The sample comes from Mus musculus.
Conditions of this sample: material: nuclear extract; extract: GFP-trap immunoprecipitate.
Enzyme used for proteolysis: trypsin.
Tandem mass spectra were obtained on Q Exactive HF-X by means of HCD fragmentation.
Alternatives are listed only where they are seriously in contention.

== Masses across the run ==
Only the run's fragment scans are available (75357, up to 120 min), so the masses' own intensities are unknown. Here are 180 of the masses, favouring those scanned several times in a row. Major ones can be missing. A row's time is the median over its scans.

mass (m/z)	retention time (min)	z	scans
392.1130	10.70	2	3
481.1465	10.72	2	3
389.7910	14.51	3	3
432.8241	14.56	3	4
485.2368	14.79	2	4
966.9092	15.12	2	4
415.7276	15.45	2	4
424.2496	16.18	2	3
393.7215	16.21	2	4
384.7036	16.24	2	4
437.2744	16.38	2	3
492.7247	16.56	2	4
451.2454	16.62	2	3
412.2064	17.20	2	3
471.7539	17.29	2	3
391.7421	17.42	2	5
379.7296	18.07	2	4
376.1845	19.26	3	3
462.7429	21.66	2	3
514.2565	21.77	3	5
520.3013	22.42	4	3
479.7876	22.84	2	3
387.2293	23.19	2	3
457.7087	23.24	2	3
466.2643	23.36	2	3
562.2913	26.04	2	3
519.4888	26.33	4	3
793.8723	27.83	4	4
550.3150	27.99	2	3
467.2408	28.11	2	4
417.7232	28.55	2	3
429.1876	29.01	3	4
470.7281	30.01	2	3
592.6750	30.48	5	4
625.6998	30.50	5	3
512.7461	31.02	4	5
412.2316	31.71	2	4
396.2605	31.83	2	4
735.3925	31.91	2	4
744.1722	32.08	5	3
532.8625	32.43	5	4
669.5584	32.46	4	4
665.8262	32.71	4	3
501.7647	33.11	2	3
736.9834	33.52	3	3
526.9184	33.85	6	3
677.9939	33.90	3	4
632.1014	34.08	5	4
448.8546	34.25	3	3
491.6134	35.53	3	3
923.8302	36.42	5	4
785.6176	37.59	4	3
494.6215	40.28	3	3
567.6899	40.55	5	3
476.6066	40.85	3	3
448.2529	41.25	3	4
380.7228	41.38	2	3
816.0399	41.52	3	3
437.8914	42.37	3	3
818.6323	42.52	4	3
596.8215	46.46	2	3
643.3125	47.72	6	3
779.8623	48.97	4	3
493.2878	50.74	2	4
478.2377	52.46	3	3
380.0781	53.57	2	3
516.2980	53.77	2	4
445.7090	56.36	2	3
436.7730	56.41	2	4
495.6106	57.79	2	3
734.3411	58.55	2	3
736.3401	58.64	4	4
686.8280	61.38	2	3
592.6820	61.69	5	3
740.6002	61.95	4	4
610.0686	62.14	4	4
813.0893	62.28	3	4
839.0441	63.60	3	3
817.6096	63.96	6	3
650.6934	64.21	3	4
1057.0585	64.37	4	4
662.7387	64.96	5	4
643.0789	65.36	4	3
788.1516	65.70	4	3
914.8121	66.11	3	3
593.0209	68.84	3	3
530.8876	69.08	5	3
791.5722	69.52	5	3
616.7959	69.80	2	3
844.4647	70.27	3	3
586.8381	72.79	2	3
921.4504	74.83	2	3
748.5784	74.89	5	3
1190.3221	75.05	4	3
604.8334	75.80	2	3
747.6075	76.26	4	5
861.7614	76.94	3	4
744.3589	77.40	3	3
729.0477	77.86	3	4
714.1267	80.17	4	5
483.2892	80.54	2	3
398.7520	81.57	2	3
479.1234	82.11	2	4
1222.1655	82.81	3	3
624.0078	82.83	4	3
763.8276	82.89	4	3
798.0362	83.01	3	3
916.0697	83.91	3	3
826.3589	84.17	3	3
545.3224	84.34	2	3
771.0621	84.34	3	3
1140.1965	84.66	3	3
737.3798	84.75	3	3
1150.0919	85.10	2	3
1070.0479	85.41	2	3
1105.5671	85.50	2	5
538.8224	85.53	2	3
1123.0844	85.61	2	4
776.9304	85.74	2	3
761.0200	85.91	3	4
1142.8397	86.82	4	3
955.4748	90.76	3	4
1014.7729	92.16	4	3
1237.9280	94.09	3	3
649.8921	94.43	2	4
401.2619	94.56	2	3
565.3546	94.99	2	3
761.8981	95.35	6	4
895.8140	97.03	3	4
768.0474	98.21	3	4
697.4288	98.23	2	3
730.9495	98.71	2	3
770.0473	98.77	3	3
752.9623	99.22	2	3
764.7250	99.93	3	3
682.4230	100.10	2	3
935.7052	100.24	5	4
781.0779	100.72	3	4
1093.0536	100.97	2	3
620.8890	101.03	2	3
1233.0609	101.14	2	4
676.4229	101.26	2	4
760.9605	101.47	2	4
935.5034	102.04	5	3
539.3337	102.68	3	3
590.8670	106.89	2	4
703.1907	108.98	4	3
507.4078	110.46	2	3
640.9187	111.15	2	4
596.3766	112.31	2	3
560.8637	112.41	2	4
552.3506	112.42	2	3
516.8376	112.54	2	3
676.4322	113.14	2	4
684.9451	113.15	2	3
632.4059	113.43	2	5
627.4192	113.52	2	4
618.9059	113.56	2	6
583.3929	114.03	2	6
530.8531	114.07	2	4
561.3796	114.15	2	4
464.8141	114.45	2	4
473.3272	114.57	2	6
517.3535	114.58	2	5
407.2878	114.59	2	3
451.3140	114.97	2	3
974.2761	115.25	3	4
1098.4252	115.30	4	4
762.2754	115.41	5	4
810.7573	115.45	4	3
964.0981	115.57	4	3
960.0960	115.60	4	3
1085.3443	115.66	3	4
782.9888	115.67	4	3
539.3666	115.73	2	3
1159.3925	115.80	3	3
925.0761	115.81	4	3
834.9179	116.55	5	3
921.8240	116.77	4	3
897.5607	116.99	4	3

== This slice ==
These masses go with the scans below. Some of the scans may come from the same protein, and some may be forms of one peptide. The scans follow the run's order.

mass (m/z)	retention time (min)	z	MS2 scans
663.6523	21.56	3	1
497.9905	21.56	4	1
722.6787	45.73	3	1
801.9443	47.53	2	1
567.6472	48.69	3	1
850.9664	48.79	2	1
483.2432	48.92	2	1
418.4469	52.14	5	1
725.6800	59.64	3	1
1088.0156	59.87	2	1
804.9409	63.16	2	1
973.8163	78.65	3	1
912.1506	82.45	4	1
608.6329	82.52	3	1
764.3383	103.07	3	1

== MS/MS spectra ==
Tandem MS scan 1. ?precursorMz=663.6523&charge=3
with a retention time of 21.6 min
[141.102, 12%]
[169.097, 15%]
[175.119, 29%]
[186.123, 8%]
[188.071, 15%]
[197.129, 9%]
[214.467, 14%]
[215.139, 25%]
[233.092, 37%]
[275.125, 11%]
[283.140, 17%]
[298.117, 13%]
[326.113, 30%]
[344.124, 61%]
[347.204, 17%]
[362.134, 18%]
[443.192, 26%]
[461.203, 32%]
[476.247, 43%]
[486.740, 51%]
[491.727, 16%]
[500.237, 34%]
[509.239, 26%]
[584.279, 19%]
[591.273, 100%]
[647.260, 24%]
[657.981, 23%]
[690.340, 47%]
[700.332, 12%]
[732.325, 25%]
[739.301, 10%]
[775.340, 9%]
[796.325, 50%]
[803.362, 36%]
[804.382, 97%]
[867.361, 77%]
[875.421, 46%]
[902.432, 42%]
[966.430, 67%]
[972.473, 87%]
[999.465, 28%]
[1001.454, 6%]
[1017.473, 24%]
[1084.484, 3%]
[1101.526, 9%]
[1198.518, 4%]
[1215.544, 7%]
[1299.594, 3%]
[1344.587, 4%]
Annotation:
y1 +R: 175.119
y3 +AT: 347.204
y4 +E: 476.247
y5 +D: 591.273
y6 +V: 690.340
y7 +N: 804.382
y8 +A: 875.421
y9 +P: 972.473
y9 2+: 486.740
y10 +E: 1101.526
y11 +N: 1215.544
y12 +E: 1344.587
b8: 1017.473
b8 2+: 509.239
b11 +PAN: 1299.594
y10-NH3: 1084.484
y11-NH3: 1198.518
y13-H2O 2+: 732.325
b8-H2O: 999.465
b8-H2O 2+: 500.237
b10-H2O 2+: 584.279
a2: 215.139
prec-NH3 3+: 657.981
internal PA-CO: 141.102
internal PA: 169.097
internal HH: 275.125
internal PAN: 283.140
Call: ELKHHENEPANVDEATR
Confidence in the match: confident
Lower-ranked matches: -
Source protein: Ribosomal biogenesis factor (Rbis, Q0VG62)

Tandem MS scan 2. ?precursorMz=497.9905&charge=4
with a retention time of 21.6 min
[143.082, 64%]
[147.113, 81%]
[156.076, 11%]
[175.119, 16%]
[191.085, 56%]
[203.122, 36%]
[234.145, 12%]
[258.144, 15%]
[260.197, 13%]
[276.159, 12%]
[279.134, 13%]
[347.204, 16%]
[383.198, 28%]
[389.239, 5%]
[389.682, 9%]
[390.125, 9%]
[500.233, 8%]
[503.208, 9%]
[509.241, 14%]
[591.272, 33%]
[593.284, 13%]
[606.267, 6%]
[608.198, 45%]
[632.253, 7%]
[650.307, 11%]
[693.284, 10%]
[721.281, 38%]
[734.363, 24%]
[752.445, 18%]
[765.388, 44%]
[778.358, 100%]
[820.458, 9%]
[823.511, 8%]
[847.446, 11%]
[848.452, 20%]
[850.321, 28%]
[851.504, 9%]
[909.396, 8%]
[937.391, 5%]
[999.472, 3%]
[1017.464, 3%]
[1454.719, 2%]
The same neutral mass as scan 1, at another charge and at about the same time. Recurring here: scan 1's b8 2+, y1, y3 and y5.
Annotation:
y1 +R: 175.119
y3 +AT: 347.204
y5 +DE: 591.272
b8 2+: 509.241
b10 2+ +PA: 593.284
b11 2+ +N: 650.307
b8-H2O: 999.472
b8-H2O 2+: 500.233
Call: ELKHHENEPANVDEATR
Confidence in the match: probable
Lower-ranked matches: -
Source protein: Ribosomal biogenesis factor (Rbis, Q0VG62)

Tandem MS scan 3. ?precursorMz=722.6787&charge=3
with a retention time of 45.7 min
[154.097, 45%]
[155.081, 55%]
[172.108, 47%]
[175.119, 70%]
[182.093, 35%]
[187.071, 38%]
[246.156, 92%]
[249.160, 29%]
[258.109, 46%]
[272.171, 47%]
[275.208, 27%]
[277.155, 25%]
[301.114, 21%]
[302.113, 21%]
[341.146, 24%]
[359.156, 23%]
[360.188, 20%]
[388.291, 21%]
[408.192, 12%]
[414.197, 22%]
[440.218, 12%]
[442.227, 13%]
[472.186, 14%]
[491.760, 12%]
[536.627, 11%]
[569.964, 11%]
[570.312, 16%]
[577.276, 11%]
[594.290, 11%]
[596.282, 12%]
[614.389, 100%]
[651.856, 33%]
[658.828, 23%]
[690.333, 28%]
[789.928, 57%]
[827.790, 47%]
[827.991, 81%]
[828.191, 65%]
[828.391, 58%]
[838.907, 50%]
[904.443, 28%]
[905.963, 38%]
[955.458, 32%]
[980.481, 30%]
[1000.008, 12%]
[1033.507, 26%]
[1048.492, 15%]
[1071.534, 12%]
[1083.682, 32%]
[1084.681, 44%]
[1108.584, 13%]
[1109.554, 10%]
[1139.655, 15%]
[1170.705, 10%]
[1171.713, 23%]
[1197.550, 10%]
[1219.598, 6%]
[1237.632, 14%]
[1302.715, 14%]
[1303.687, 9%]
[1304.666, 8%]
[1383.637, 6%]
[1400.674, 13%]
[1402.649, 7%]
Annotation:
y2 +KK: 275.208
y3 +L: 388.291
y5 +PE: 614.389
y8 +ANT(ph): 980.481
y9 +K: 1108.584
y10 +E: 1237.632
y11 +Y: 1400.674
y13 2+ +YL: 838.907
y14 2+ +M: 904.443
b3 +AGE: 258.109
b4 +T: 359.156
y10-H3PO4: 1139.655
y10-H2O: 1219.598
y11-H3PO4: 1302.715
y11-NH3: 1383.637
y11-H3PO4 2+: 651.856
y13-H3PO4 2+: 789.928
y15-H3PO4 2+: 905.963
b4-H2O: 341.146
b5-H2O: 472.186
internal MYL: 408.192
internal YLY: 440.218
Call: AGETMYLYEKANT(ph)PELKK
Confidence in the match: probable
Lower-ranked matches: -
Source protein: Protein ECT2 (Ect2, Q07139)

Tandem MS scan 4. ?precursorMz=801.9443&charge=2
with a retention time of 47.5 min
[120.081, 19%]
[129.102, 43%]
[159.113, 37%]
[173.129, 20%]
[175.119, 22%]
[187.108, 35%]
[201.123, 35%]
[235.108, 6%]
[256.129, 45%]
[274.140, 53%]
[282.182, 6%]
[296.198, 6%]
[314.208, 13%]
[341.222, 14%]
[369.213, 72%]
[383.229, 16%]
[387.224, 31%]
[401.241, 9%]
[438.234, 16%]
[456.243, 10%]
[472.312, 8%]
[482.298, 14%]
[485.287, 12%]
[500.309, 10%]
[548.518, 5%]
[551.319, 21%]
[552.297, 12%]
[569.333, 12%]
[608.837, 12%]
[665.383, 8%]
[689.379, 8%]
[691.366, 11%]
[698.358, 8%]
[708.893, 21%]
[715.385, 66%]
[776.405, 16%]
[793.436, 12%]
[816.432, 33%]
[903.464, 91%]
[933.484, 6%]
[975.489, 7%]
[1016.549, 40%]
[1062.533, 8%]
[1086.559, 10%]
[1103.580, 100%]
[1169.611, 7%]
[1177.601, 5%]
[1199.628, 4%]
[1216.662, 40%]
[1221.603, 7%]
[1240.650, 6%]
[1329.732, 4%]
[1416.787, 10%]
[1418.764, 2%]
Annotation:
y6: 715.385
y7 +T: 816.432
y8 +S: 903.464
y9 +L: 1016.549
y10 +S: 1103.580
y10 2+: 552.297
y11 +L: 1216.662
y11 2+: 608.837
y12 2+ +L: 665.383
y13 +S: 1416.787
y13 2+: 708.893
b2 +SV: 187.108
b3 +S: 274.140
b4 +L: 387.224
b5 +L: 500.309
y1-H2O: 129.102
y6-NH3: 698.358
y10-NH3: 1086.559
y11-NH3: 1199.628
b3-H2O: 256.129
b4-H2O: 369.213
b5-H2O: 482.298
b6-H2O: 569.333
b12-NH3: 1169.611
a2: 159.113
a5: 472.312
prec-NH3 2+: 793.436
internal SL-CO: 173.129
internal SL: 201.123
internal SLL-H2O: 296.198
internal SLL: 314.208
internal SLLS: 401.241
Call: SVSLLSLSTPNSNRK
Confidence in the match: confident
Lower-ranked matches: -
Source protein: Protein ECT2 (Ect2, Q07139)

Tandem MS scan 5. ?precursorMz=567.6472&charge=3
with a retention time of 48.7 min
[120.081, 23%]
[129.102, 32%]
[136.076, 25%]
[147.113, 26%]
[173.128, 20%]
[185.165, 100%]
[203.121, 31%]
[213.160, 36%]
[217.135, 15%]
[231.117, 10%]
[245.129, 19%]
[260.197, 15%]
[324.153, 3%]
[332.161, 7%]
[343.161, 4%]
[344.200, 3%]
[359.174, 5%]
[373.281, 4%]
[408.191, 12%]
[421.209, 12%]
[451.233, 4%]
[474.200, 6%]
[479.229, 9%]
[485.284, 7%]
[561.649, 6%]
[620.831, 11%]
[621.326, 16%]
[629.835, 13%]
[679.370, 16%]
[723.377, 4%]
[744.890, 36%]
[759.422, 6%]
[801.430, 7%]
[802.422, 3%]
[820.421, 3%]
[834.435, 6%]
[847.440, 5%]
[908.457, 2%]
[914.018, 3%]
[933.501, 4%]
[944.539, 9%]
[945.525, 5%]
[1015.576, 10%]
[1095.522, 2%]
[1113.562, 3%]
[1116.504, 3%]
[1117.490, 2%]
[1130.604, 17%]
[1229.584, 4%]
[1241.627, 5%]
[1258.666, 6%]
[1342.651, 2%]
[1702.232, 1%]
Annotation:
y1 +K: 147.113
y2 +L: 260.197
y3 +L: 373.281
y6 +QEE: 759.422
y8 +GK: 944.539
y9 +A: 1015.576
y10 +D: 1130.604
y11 +Q: 1258.666
y11 2+: 629.835
y12 2+ +V: 679.370
y13 2+ +M: 744.890
y14 2+ +I: 801.430
b2 +VI: 213.160
b3 +M: 344.200
y1-H2O: 129.102
y11-NH3: 1241.627
y11-H2O 2+: 620.831
y11-NH3 2+: 621.326
a2: 185.165
internal MV-CO: 203.121
internal IM-CO: 217.135
internal MV: 231.117
internal IM: 245.129
internal VQD: 343.161
internal MVQ: 359.174
internal MVQD: 474.200
Call: VIMVQDAGKQEELLK
Confidence in the match: confident
Lower-ranked matches: -
Source protein: Protein ECT2 (Ect2, Q07139)

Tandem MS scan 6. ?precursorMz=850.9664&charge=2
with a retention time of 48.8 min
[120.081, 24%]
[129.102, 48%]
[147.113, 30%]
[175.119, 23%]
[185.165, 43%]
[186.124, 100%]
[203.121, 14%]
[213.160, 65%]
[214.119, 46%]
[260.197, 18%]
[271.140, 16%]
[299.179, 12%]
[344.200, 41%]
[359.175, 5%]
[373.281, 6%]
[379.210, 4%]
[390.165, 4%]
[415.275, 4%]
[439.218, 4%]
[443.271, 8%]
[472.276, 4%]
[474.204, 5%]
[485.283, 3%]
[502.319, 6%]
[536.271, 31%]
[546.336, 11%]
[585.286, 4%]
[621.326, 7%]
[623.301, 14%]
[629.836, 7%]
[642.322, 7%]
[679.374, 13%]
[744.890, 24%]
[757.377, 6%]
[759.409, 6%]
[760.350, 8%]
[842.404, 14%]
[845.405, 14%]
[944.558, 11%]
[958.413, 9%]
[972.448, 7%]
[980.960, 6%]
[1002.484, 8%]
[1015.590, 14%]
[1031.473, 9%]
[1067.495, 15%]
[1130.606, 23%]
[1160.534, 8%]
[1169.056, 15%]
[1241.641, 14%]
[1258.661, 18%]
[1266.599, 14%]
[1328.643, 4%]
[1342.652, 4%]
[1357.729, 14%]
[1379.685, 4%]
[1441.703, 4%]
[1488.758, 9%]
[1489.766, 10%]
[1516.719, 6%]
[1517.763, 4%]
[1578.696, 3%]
The same neutral mass as scan 5, in a different charge state and at about the same time. The peaks in common include scan 5's y3, y8, y9, y10, y11, y11 2+, y12 2+ and y13 2+.
Annotation:
y1 +K: 147.113
y2 +L: 260.197
y3 +L: 373.281
y4 +E: 502.319
y8: 944.558
y9 +A: 1015.590
y10 +D: 1130.606
y11 +Q: 1258.661
y11 2+: 629.836
y12 +V: 1357.729
y12 2+: 679.374
y13 +M: 1488.758
y13 2+: 744.890
b2 +VI: 213.160
b3 +M: 344.200
b4 +V: 443.271
b12: 1328.643
y1-H2O: 129.102
y11-NH3: 1241.641
y11-NH3 2+: 621.326
a2: 185.165
a4: 415.275
internal GK: 186.124
internal MVQ: 359.175
internal MVQD: 474.204
y13 iso1: 1489.766
Call: VIMVQDAGKQEELLK
Confidence in the match: confident
Lower-ranked matches: -
Source protein: Protein ECT2 (Ect2, Q07139)
Another precursor seems to contribute: NVGFATNNSEHITYLEHSPYEK, charge 3, m/z 850.74; its peaks: b2 214.119, b3 271.140, y3 439.218, y4 536.271, y5 623.301, y8 1002.484, y10 1266.599, y11 1379.685

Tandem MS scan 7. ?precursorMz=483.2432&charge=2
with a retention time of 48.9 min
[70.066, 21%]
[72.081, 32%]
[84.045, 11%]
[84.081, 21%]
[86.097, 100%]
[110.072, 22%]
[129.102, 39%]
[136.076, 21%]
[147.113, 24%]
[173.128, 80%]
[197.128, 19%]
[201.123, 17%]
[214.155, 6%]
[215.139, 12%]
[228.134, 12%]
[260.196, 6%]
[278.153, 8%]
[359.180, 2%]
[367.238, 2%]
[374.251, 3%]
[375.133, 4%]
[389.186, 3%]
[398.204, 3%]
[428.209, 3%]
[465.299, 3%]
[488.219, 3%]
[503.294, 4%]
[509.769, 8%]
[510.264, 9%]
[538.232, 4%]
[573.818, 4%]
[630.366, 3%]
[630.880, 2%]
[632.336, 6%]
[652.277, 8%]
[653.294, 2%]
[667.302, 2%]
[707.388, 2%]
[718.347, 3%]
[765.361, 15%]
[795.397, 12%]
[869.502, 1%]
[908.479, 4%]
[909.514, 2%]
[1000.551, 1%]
Annotation:
y1 +K: 147.113
y2 +M: 278.153
y4 +ME: 538.232
y5 +N: 652.277
y6 +I: 765.361
b2 +SI: 201.123
y1-H2O: 129.102
y3-H2O: 389.186
a2: 173.128
internal IN: 228.134
internal NME: 375.133
internal INME: 488.219
imm. E-H2O: 84.045
imm. K-NH3: 84.081
imm. L/I: 86.097
Call: SIINMEMK
Confidence in the match: confident
Lower-ranked matches: -
Source protein: Protein ECT2 (Ect2, Q07139)
Another precursor seems to contribute: ELAVQIYEEARK, charge 3, m/z 483.60; its peaks: y3 374.251, y4 503.294, y5 632.336, y6 795.397, y7 908.479

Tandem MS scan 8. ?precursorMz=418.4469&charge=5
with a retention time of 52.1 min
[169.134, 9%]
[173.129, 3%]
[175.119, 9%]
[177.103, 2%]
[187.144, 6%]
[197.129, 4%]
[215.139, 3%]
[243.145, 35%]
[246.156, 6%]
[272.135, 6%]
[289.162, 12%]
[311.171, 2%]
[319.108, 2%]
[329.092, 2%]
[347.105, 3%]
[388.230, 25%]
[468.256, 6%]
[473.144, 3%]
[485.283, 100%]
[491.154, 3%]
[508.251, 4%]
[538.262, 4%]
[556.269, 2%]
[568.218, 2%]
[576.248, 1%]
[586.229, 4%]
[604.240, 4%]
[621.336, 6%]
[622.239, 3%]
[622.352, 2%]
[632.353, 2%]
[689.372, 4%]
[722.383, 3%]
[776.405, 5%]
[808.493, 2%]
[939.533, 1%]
Annotation: -
Call: not identified

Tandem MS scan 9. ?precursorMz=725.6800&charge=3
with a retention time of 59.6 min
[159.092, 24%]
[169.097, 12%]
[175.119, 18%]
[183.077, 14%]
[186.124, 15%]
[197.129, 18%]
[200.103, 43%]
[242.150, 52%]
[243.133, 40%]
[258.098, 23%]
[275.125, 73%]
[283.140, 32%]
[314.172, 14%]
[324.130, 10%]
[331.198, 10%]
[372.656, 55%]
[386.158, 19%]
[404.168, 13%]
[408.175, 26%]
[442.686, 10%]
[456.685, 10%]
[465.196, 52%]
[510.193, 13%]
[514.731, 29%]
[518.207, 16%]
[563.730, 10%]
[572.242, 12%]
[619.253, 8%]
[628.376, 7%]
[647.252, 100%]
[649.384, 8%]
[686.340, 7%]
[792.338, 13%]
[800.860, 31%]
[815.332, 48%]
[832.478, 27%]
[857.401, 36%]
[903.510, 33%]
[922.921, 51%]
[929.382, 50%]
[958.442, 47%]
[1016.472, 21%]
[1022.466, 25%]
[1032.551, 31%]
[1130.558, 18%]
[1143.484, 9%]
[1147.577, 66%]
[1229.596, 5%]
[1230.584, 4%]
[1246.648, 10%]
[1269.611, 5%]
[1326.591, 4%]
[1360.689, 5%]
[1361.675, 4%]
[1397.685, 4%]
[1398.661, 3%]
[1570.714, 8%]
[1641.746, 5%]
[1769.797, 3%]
Annotation:
y3 +AQL: 331.198
y7: 832.478
y8 +A: 903.510
y9 +E: 1032.551
y10 +D: 1147.577
y11 +V: 1246.648
y12 +N: 1360.689
b2 +HH: 275.125
b3 +E: 404.168
b4 +N: 518.207
b5 +E: 647.252
b5 2+: 324.130
b6 2+ +P: 372.656
b7 2+ +A: 408.175
b8 +N: 929.382
b8 2+: 465.196
b9 2+ +V: 514.731
b10 +D: 1143.484
b10 2+: 572.242
b14 2+: 800.860
b15 2+ +L: 857.401
b16 2+ +M: 922.921
b17 2+ +A: 958.442
b18 2+ +Q: 1022.466
y2-H2O: 242.150
y2-NH3: 243.133
y3-NH3: 314.172
y10-NH3: 1130.558
b3-H2O: 386.158
b8-NH3 2+: 456.685
b10-NH3 2+: 563.730
b14-NH3 2+: 792.338
internal PA: 169.097
internal AQ: 200.103
internal PAN: 283.140
internal HENE: 510.193
Call: HHENEPANVDEATRLMAQL
Confidence in the match: confident
Lower-ranked matches: -
Source protein: Ribosomal biogenesis factor (Rbis, Q0VG62)

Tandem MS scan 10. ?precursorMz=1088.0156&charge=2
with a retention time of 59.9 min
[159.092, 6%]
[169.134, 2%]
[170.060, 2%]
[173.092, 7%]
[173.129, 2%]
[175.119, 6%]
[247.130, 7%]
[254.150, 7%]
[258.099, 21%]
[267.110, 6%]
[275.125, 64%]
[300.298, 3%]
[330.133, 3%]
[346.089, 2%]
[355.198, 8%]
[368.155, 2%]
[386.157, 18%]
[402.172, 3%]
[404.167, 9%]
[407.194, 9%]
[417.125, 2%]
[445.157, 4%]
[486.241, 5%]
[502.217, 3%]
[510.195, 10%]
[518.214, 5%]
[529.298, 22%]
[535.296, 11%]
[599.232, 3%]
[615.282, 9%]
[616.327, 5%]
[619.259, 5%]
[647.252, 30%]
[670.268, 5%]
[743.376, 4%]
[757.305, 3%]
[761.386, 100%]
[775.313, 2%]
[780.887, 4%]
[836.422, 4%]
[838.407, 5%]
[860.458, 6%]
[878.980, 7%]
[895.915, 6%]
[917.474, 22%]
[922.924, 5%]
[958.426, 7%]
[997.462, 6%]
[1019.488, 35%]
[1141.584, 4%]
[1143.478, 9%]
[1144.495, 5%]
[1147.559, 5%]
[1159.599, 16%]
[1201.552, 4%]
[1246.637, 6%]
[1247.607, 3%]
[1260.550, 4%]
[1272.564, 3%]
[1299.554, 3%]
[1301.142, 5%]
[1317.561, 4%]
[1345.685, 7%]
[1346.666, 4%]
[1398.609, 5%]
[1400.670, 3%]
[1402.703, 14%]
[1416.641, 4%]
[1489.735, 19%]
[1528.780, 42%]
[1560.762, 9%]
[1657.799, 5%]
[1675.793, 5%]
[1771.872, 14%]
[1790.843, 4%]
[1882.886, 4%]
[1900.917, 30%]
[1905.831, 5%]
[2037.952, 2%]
Same neutral mass as scan 9, at another charge and at about the same time. Shared peaks include scan 9's b3, b4, b5, b10, b16 2+, b17 2+, y10 and y11.
Annotation:
y10: 1147.559
y11 +V: 1246.637
y14 +PAN: 1528.780
y15 +E: 1657.799
y16 +N: 1771.872
y17 +E: 1900.917
y18 +H: 2037.952
y18 2+: 1019.488
b2 +HH: 275.125
b3 +E: 404.167
b4 +N: 518.214
b5 +E: 647.252
b10: 1143.478
b16 2+: 922.924
b17 2+ +A: 958.426
y17-H2O: 1882.886
b3-H2O: 386.157
a2: 247.130
a5: 619.259
internal HENE: 510.195
Call: HHENEPANVDEATRLMAQL
Confidence in the match: confident
Lower-ranked matches: -
Source protein: Ribosomal biogenesis factor (Rbis, Q0VG62)

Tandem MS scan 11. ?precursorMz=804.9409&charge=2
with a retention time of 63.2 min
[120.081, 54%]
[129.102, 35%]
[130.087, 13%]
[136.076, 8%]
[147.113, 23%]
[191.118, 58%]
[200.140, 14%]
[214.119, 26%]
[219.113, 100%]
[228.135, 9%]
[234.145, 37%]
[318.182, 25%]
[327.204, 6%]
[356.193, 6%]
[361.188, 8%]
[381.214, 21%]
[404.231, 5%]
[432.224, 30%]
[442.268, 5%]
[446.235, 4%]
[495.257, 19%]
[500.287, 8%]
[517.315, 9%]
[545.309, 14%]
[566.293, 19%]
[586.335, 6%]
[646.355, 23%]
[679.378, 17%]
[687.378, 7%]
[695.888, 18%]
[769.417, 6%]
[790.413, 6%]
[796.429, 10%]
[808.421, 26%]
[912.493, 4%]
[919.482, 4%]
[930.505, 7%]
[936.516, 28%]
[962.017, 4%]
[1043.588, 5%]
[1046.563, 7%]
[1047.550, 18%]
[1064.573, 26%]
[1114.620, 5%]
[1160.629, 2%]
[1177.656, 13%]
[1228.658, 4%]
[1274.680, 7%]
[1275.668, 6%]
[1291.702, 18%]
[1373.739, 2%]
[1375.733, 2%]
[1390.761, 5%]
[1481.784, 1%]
Annotation:
y1 +K: 147.113
y2 +S: 234.145
y3 +F: 381.214
y4 +N: 495.257
y5 +A: 566.293
y6 +L: 679.378
y7 +E: 808.421
y8 +K: 936.516
y9 +Q: 1064.573
y10 +I: 1177.656
y11 +N: 1291.702
y11 2+: 646.355
y12 +V: 1390.761
y12 2+: 695.888
y13 2+ +F: 769.417
b2 +AF: 219.113
b3 +V: 318.182
b4 +N: 432.224
b5 +I: 545.309
b8 +QKE: 930.505
b9 +L: 1043.588
b10 +A: 1114.620
b11 +N: 1228.658
b12 +F: 1375.733
y1-H2O: 129.102
y1-NH3: 130.087
y7-H2O: 790.413
y8-NH3: 919.482
y9-H2O: 1046.563
y9-NH3: 1047.550
y10-NH3: 1160.629
y11-NH3: 1274.680
y12-NH3: 1373.739
y12-NH3 2+: 687.378
b8-H2O: 912.493
a2: 191.118
a4: 404.231
a5: 517.315
prec-NH3 2+: 796.429
internal NI-CO: 200.140
internal VN: 214.119
internal NI: 228.135
internal VNI: 327.204
internal NIQ: 356.193
internal FVN: 361.188
internal KELA: 442.268
imm. F: 120.081
Call: AFVNIQKELANFSK
Confidence in the match: confident
Lower-ranked matches: -
Source protein: Ribosomal biogenesis factor (Rbis, Q0VG62)

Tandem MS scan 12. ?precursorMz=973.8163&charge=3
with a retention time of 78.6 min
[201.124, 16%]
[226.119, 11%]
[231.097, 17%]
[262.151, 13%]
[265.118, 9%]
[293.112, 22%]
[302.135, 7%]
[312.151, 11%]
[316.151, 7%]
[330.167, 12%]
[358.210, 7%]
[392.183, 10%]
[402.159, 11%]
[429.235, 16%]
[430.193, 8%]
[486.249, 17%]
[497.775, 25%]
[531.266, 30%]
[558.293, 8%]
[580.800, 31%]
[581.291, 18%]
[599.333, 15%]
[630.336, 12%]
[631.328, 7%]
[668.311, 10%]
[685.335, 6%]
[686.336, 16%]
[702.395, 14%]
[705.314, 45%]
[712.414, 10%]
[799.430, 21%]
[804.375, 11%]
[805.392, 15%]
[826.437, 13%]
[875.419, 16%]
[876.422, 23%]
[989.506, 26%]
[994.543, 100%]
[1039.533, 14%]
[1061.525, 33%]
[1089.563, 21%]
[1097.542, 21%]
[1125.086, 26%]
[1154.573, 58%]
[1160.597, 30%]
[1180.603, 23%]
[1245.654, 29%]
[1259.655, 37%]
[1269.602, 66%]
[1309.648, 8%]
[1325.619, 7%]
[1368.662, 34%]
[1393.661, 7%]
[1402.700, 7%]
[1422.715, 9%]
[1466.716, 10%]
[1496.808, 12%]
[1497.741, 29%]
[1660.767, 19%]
Annotation:
y4: 486.249
y5 +L: 599.333
y6 +L: 712.414
y7 +N: 826.437
y9 +PA: 994.543
y9 2+: 497.775
y10 +C: 1097.542
y11 +G: 1154.573
y12 +D: 1269.602
y13 +V: 1368.662
y14 +E: 1497.741
y15 +Y: 1660.767
y23 2+: 1309.648
b2 +TE: 231.097
b3 +A: 302.135
b4 +Q: 430.193
b5 +K: 558.293
b6 +Q: 686.336
b7 +I: 799.430
b9 +FD: 1061.525
b9 2+: 531.266
b10 +V: 1160.597
b10 2+: 580.800
b11 +V: 1259.655
b11 2+: 630.336
b12 +Y: 1422.715
internal LS: 201.124
internal YE-CO: 265.118
internal YE: 293.112
internal VYE: 392.183
Call: TEAQKQIFDVVYEVDGCPANLLSSHR
Confidence in the match: confident
Lower-ranked matches: -
Source protein: Protein ECT2 (Ect2, Q07139)

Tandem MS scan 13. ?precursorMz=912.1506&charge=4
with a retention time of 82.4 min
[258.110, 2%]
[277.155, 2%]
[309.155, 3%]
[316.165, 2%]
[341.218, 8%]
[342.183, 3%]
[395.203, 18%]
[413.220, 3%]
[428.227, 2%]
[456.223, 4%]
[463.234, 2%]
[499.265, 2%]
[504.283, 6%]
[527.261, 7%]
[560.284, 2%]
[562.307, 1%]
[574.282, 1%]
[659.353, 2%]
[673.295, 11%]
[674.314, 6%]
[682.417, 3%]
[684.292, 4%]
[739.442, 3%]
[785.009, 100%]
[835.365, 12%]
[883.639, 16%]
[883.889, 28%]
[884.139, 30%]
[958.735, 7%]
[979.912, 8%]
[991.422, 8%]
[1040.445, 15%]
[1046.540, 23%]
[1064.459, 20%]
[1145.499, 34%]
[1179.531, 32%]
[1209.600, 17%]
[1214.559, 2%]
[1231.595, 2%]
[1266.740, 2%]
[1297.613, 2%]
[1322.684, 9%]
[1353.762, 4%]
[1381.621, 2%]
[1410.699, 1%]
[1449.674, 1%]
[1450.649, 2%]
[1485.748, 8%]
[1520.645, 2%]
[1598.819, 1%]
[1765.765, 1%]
Annotation:
y3 +GYR: 395.203
y5 +YD: 673.295
y14 2+: 835.365
y20 3+: 785.009
y25 3+: 991.422
y26 3+ +F: 1040.445
y29 3+ +PFA: 1145.499
y30 4+ +P: 883.639
b4: 309.155
b5 +F: 456.223
b6 +A: 527.261
a5: 428.227
a6: 499.265
internal PFA: 316.165
internal PPF: 342.183
internal PPFA: 413.220
internal PFAF: 463.234
internal PPFAF: 560.284
internal PPFAFV: 659.353
internal PRDAED: 684.292
y30 4+ iso1: 883.889
y30 4+ iso2: 884.139
Call: GGPPFAFVEFEDPRDAEDAVYGRDGYDYDGYR
Confidence in the match: probable
Lower-ranked matches: -
Source protein: Serine/arginine-rich splicing factor 1 (Srsf1, Q6PDM2)

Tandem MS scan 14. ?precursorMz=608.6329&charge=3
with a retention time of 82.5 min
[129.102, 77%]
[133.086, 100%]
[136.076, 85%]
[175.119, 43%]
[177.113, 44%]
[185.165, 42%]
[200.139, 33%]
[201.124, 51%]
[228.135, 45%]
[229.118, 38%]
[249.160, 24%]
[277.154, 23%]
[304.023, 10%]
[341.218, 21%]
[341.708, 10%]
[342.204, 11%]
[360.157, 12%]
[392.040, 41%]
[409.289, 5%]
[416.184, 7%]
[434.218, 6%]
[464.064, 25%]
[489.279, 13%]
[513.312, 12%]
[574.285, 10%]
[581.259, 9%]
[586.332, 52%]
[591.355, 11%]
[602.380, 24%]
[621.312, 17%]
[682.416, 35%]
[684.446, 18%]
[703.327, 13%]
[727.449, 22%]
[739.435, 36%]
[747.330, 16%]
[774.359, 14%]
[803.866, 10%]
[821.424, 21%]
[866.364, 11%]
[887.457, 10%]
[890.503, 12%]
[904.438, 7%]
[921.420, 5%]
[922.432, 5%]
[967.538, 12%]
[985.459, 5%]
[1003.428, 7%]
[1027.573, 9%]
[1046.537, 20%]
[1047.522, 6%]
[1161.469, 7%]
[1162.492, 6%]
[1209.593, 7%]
Annotation: -
Call: none found
Part of the spectrum fits: NLLYIYPQSLNFANR, charge 3, m/z 609.32; its peaks: y1 175.119, b2 228.135, b3 341.218, y5 621.312, y7 821.424, y9 1046.537, y10 1209.593

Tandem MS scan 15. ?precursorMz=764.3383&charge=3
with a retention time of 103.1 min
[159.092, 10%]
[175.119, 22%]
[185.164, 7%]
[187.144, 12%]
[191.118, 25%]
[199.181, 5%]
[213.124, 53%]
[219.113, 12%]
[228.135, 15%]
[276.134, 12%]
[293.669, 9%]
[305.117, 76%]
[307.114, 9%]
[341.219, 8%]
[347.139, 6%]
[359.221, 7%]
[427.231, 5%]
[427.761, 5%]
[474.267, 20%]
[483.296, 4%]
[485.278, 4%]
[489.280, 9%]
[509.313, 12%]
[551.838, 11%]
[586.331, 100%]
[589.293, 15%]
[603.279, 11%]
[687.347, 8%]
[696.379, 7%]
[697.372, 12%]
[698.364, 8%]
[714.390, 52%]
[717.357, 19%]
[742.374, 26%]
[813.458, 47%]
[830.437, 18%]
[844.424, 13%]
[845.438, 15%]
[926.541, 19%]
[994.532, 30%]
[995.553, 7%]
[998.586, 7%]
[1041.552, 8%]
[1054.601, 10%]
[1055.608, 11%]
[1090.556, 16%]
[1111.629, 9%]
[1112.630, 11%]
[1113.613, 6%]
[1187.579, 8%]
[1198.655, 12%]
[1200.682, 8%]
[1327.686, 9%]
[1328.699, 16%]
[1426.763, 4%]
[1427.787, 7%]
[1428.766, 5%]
Annotation: -
Call: unassigned

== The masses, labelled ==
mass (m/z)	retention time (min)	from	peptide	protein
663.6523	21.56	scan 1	ELKHHENEPANVDEATR	Rbis
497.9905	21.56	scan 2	ELKHHENEPANVDEATR	Rbis
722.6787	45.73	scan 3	AGETMYLYEKANT(ph)PELKK	Ect2
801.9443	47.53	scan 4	SVSLLSLSTPNSNRK	Ect2
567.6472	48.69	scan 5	VIMVQDAGKQEELLK	Ect2
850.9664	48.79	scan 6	VIMVQDAGKQEELLK	Ect2
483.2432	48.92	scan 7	SIINMEMK	Ect2
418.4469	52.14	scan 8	no label	-
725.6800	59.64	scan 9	HHENEPANVDEATRLMAQL	Rbis
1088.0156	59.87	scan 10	HHENEPANVDEATRLMAQL	Rbis
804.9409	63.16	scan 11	AFVNIQKELANFSK	Rbis
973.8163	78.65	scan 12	TEAQKQIFDVVYEVDGCPANLLSSHR	Ect2
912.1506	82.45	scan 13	GGPPFAFVEFEDPRDAEDAVYGRDGYDYDGYR	Srsf1
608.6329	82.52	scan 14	no label	-
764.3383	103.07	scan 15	no label	-

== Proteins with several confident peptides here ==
- Scans 1, 2, 9, 10 and 11: 3 peptides of Ribosomal biogenesis factor (Rbis, Q0VG62). These scans cover residues 53-66 and 76-97 of its 97 residues.
- Scans 3, 4, 5, 6, 7 and 12: 5 peptides of Protein ECT2 (Ect2, Q07139). These scans cover residues 53-67, 97-104, 347-379 and 645-670 of its 913 residues.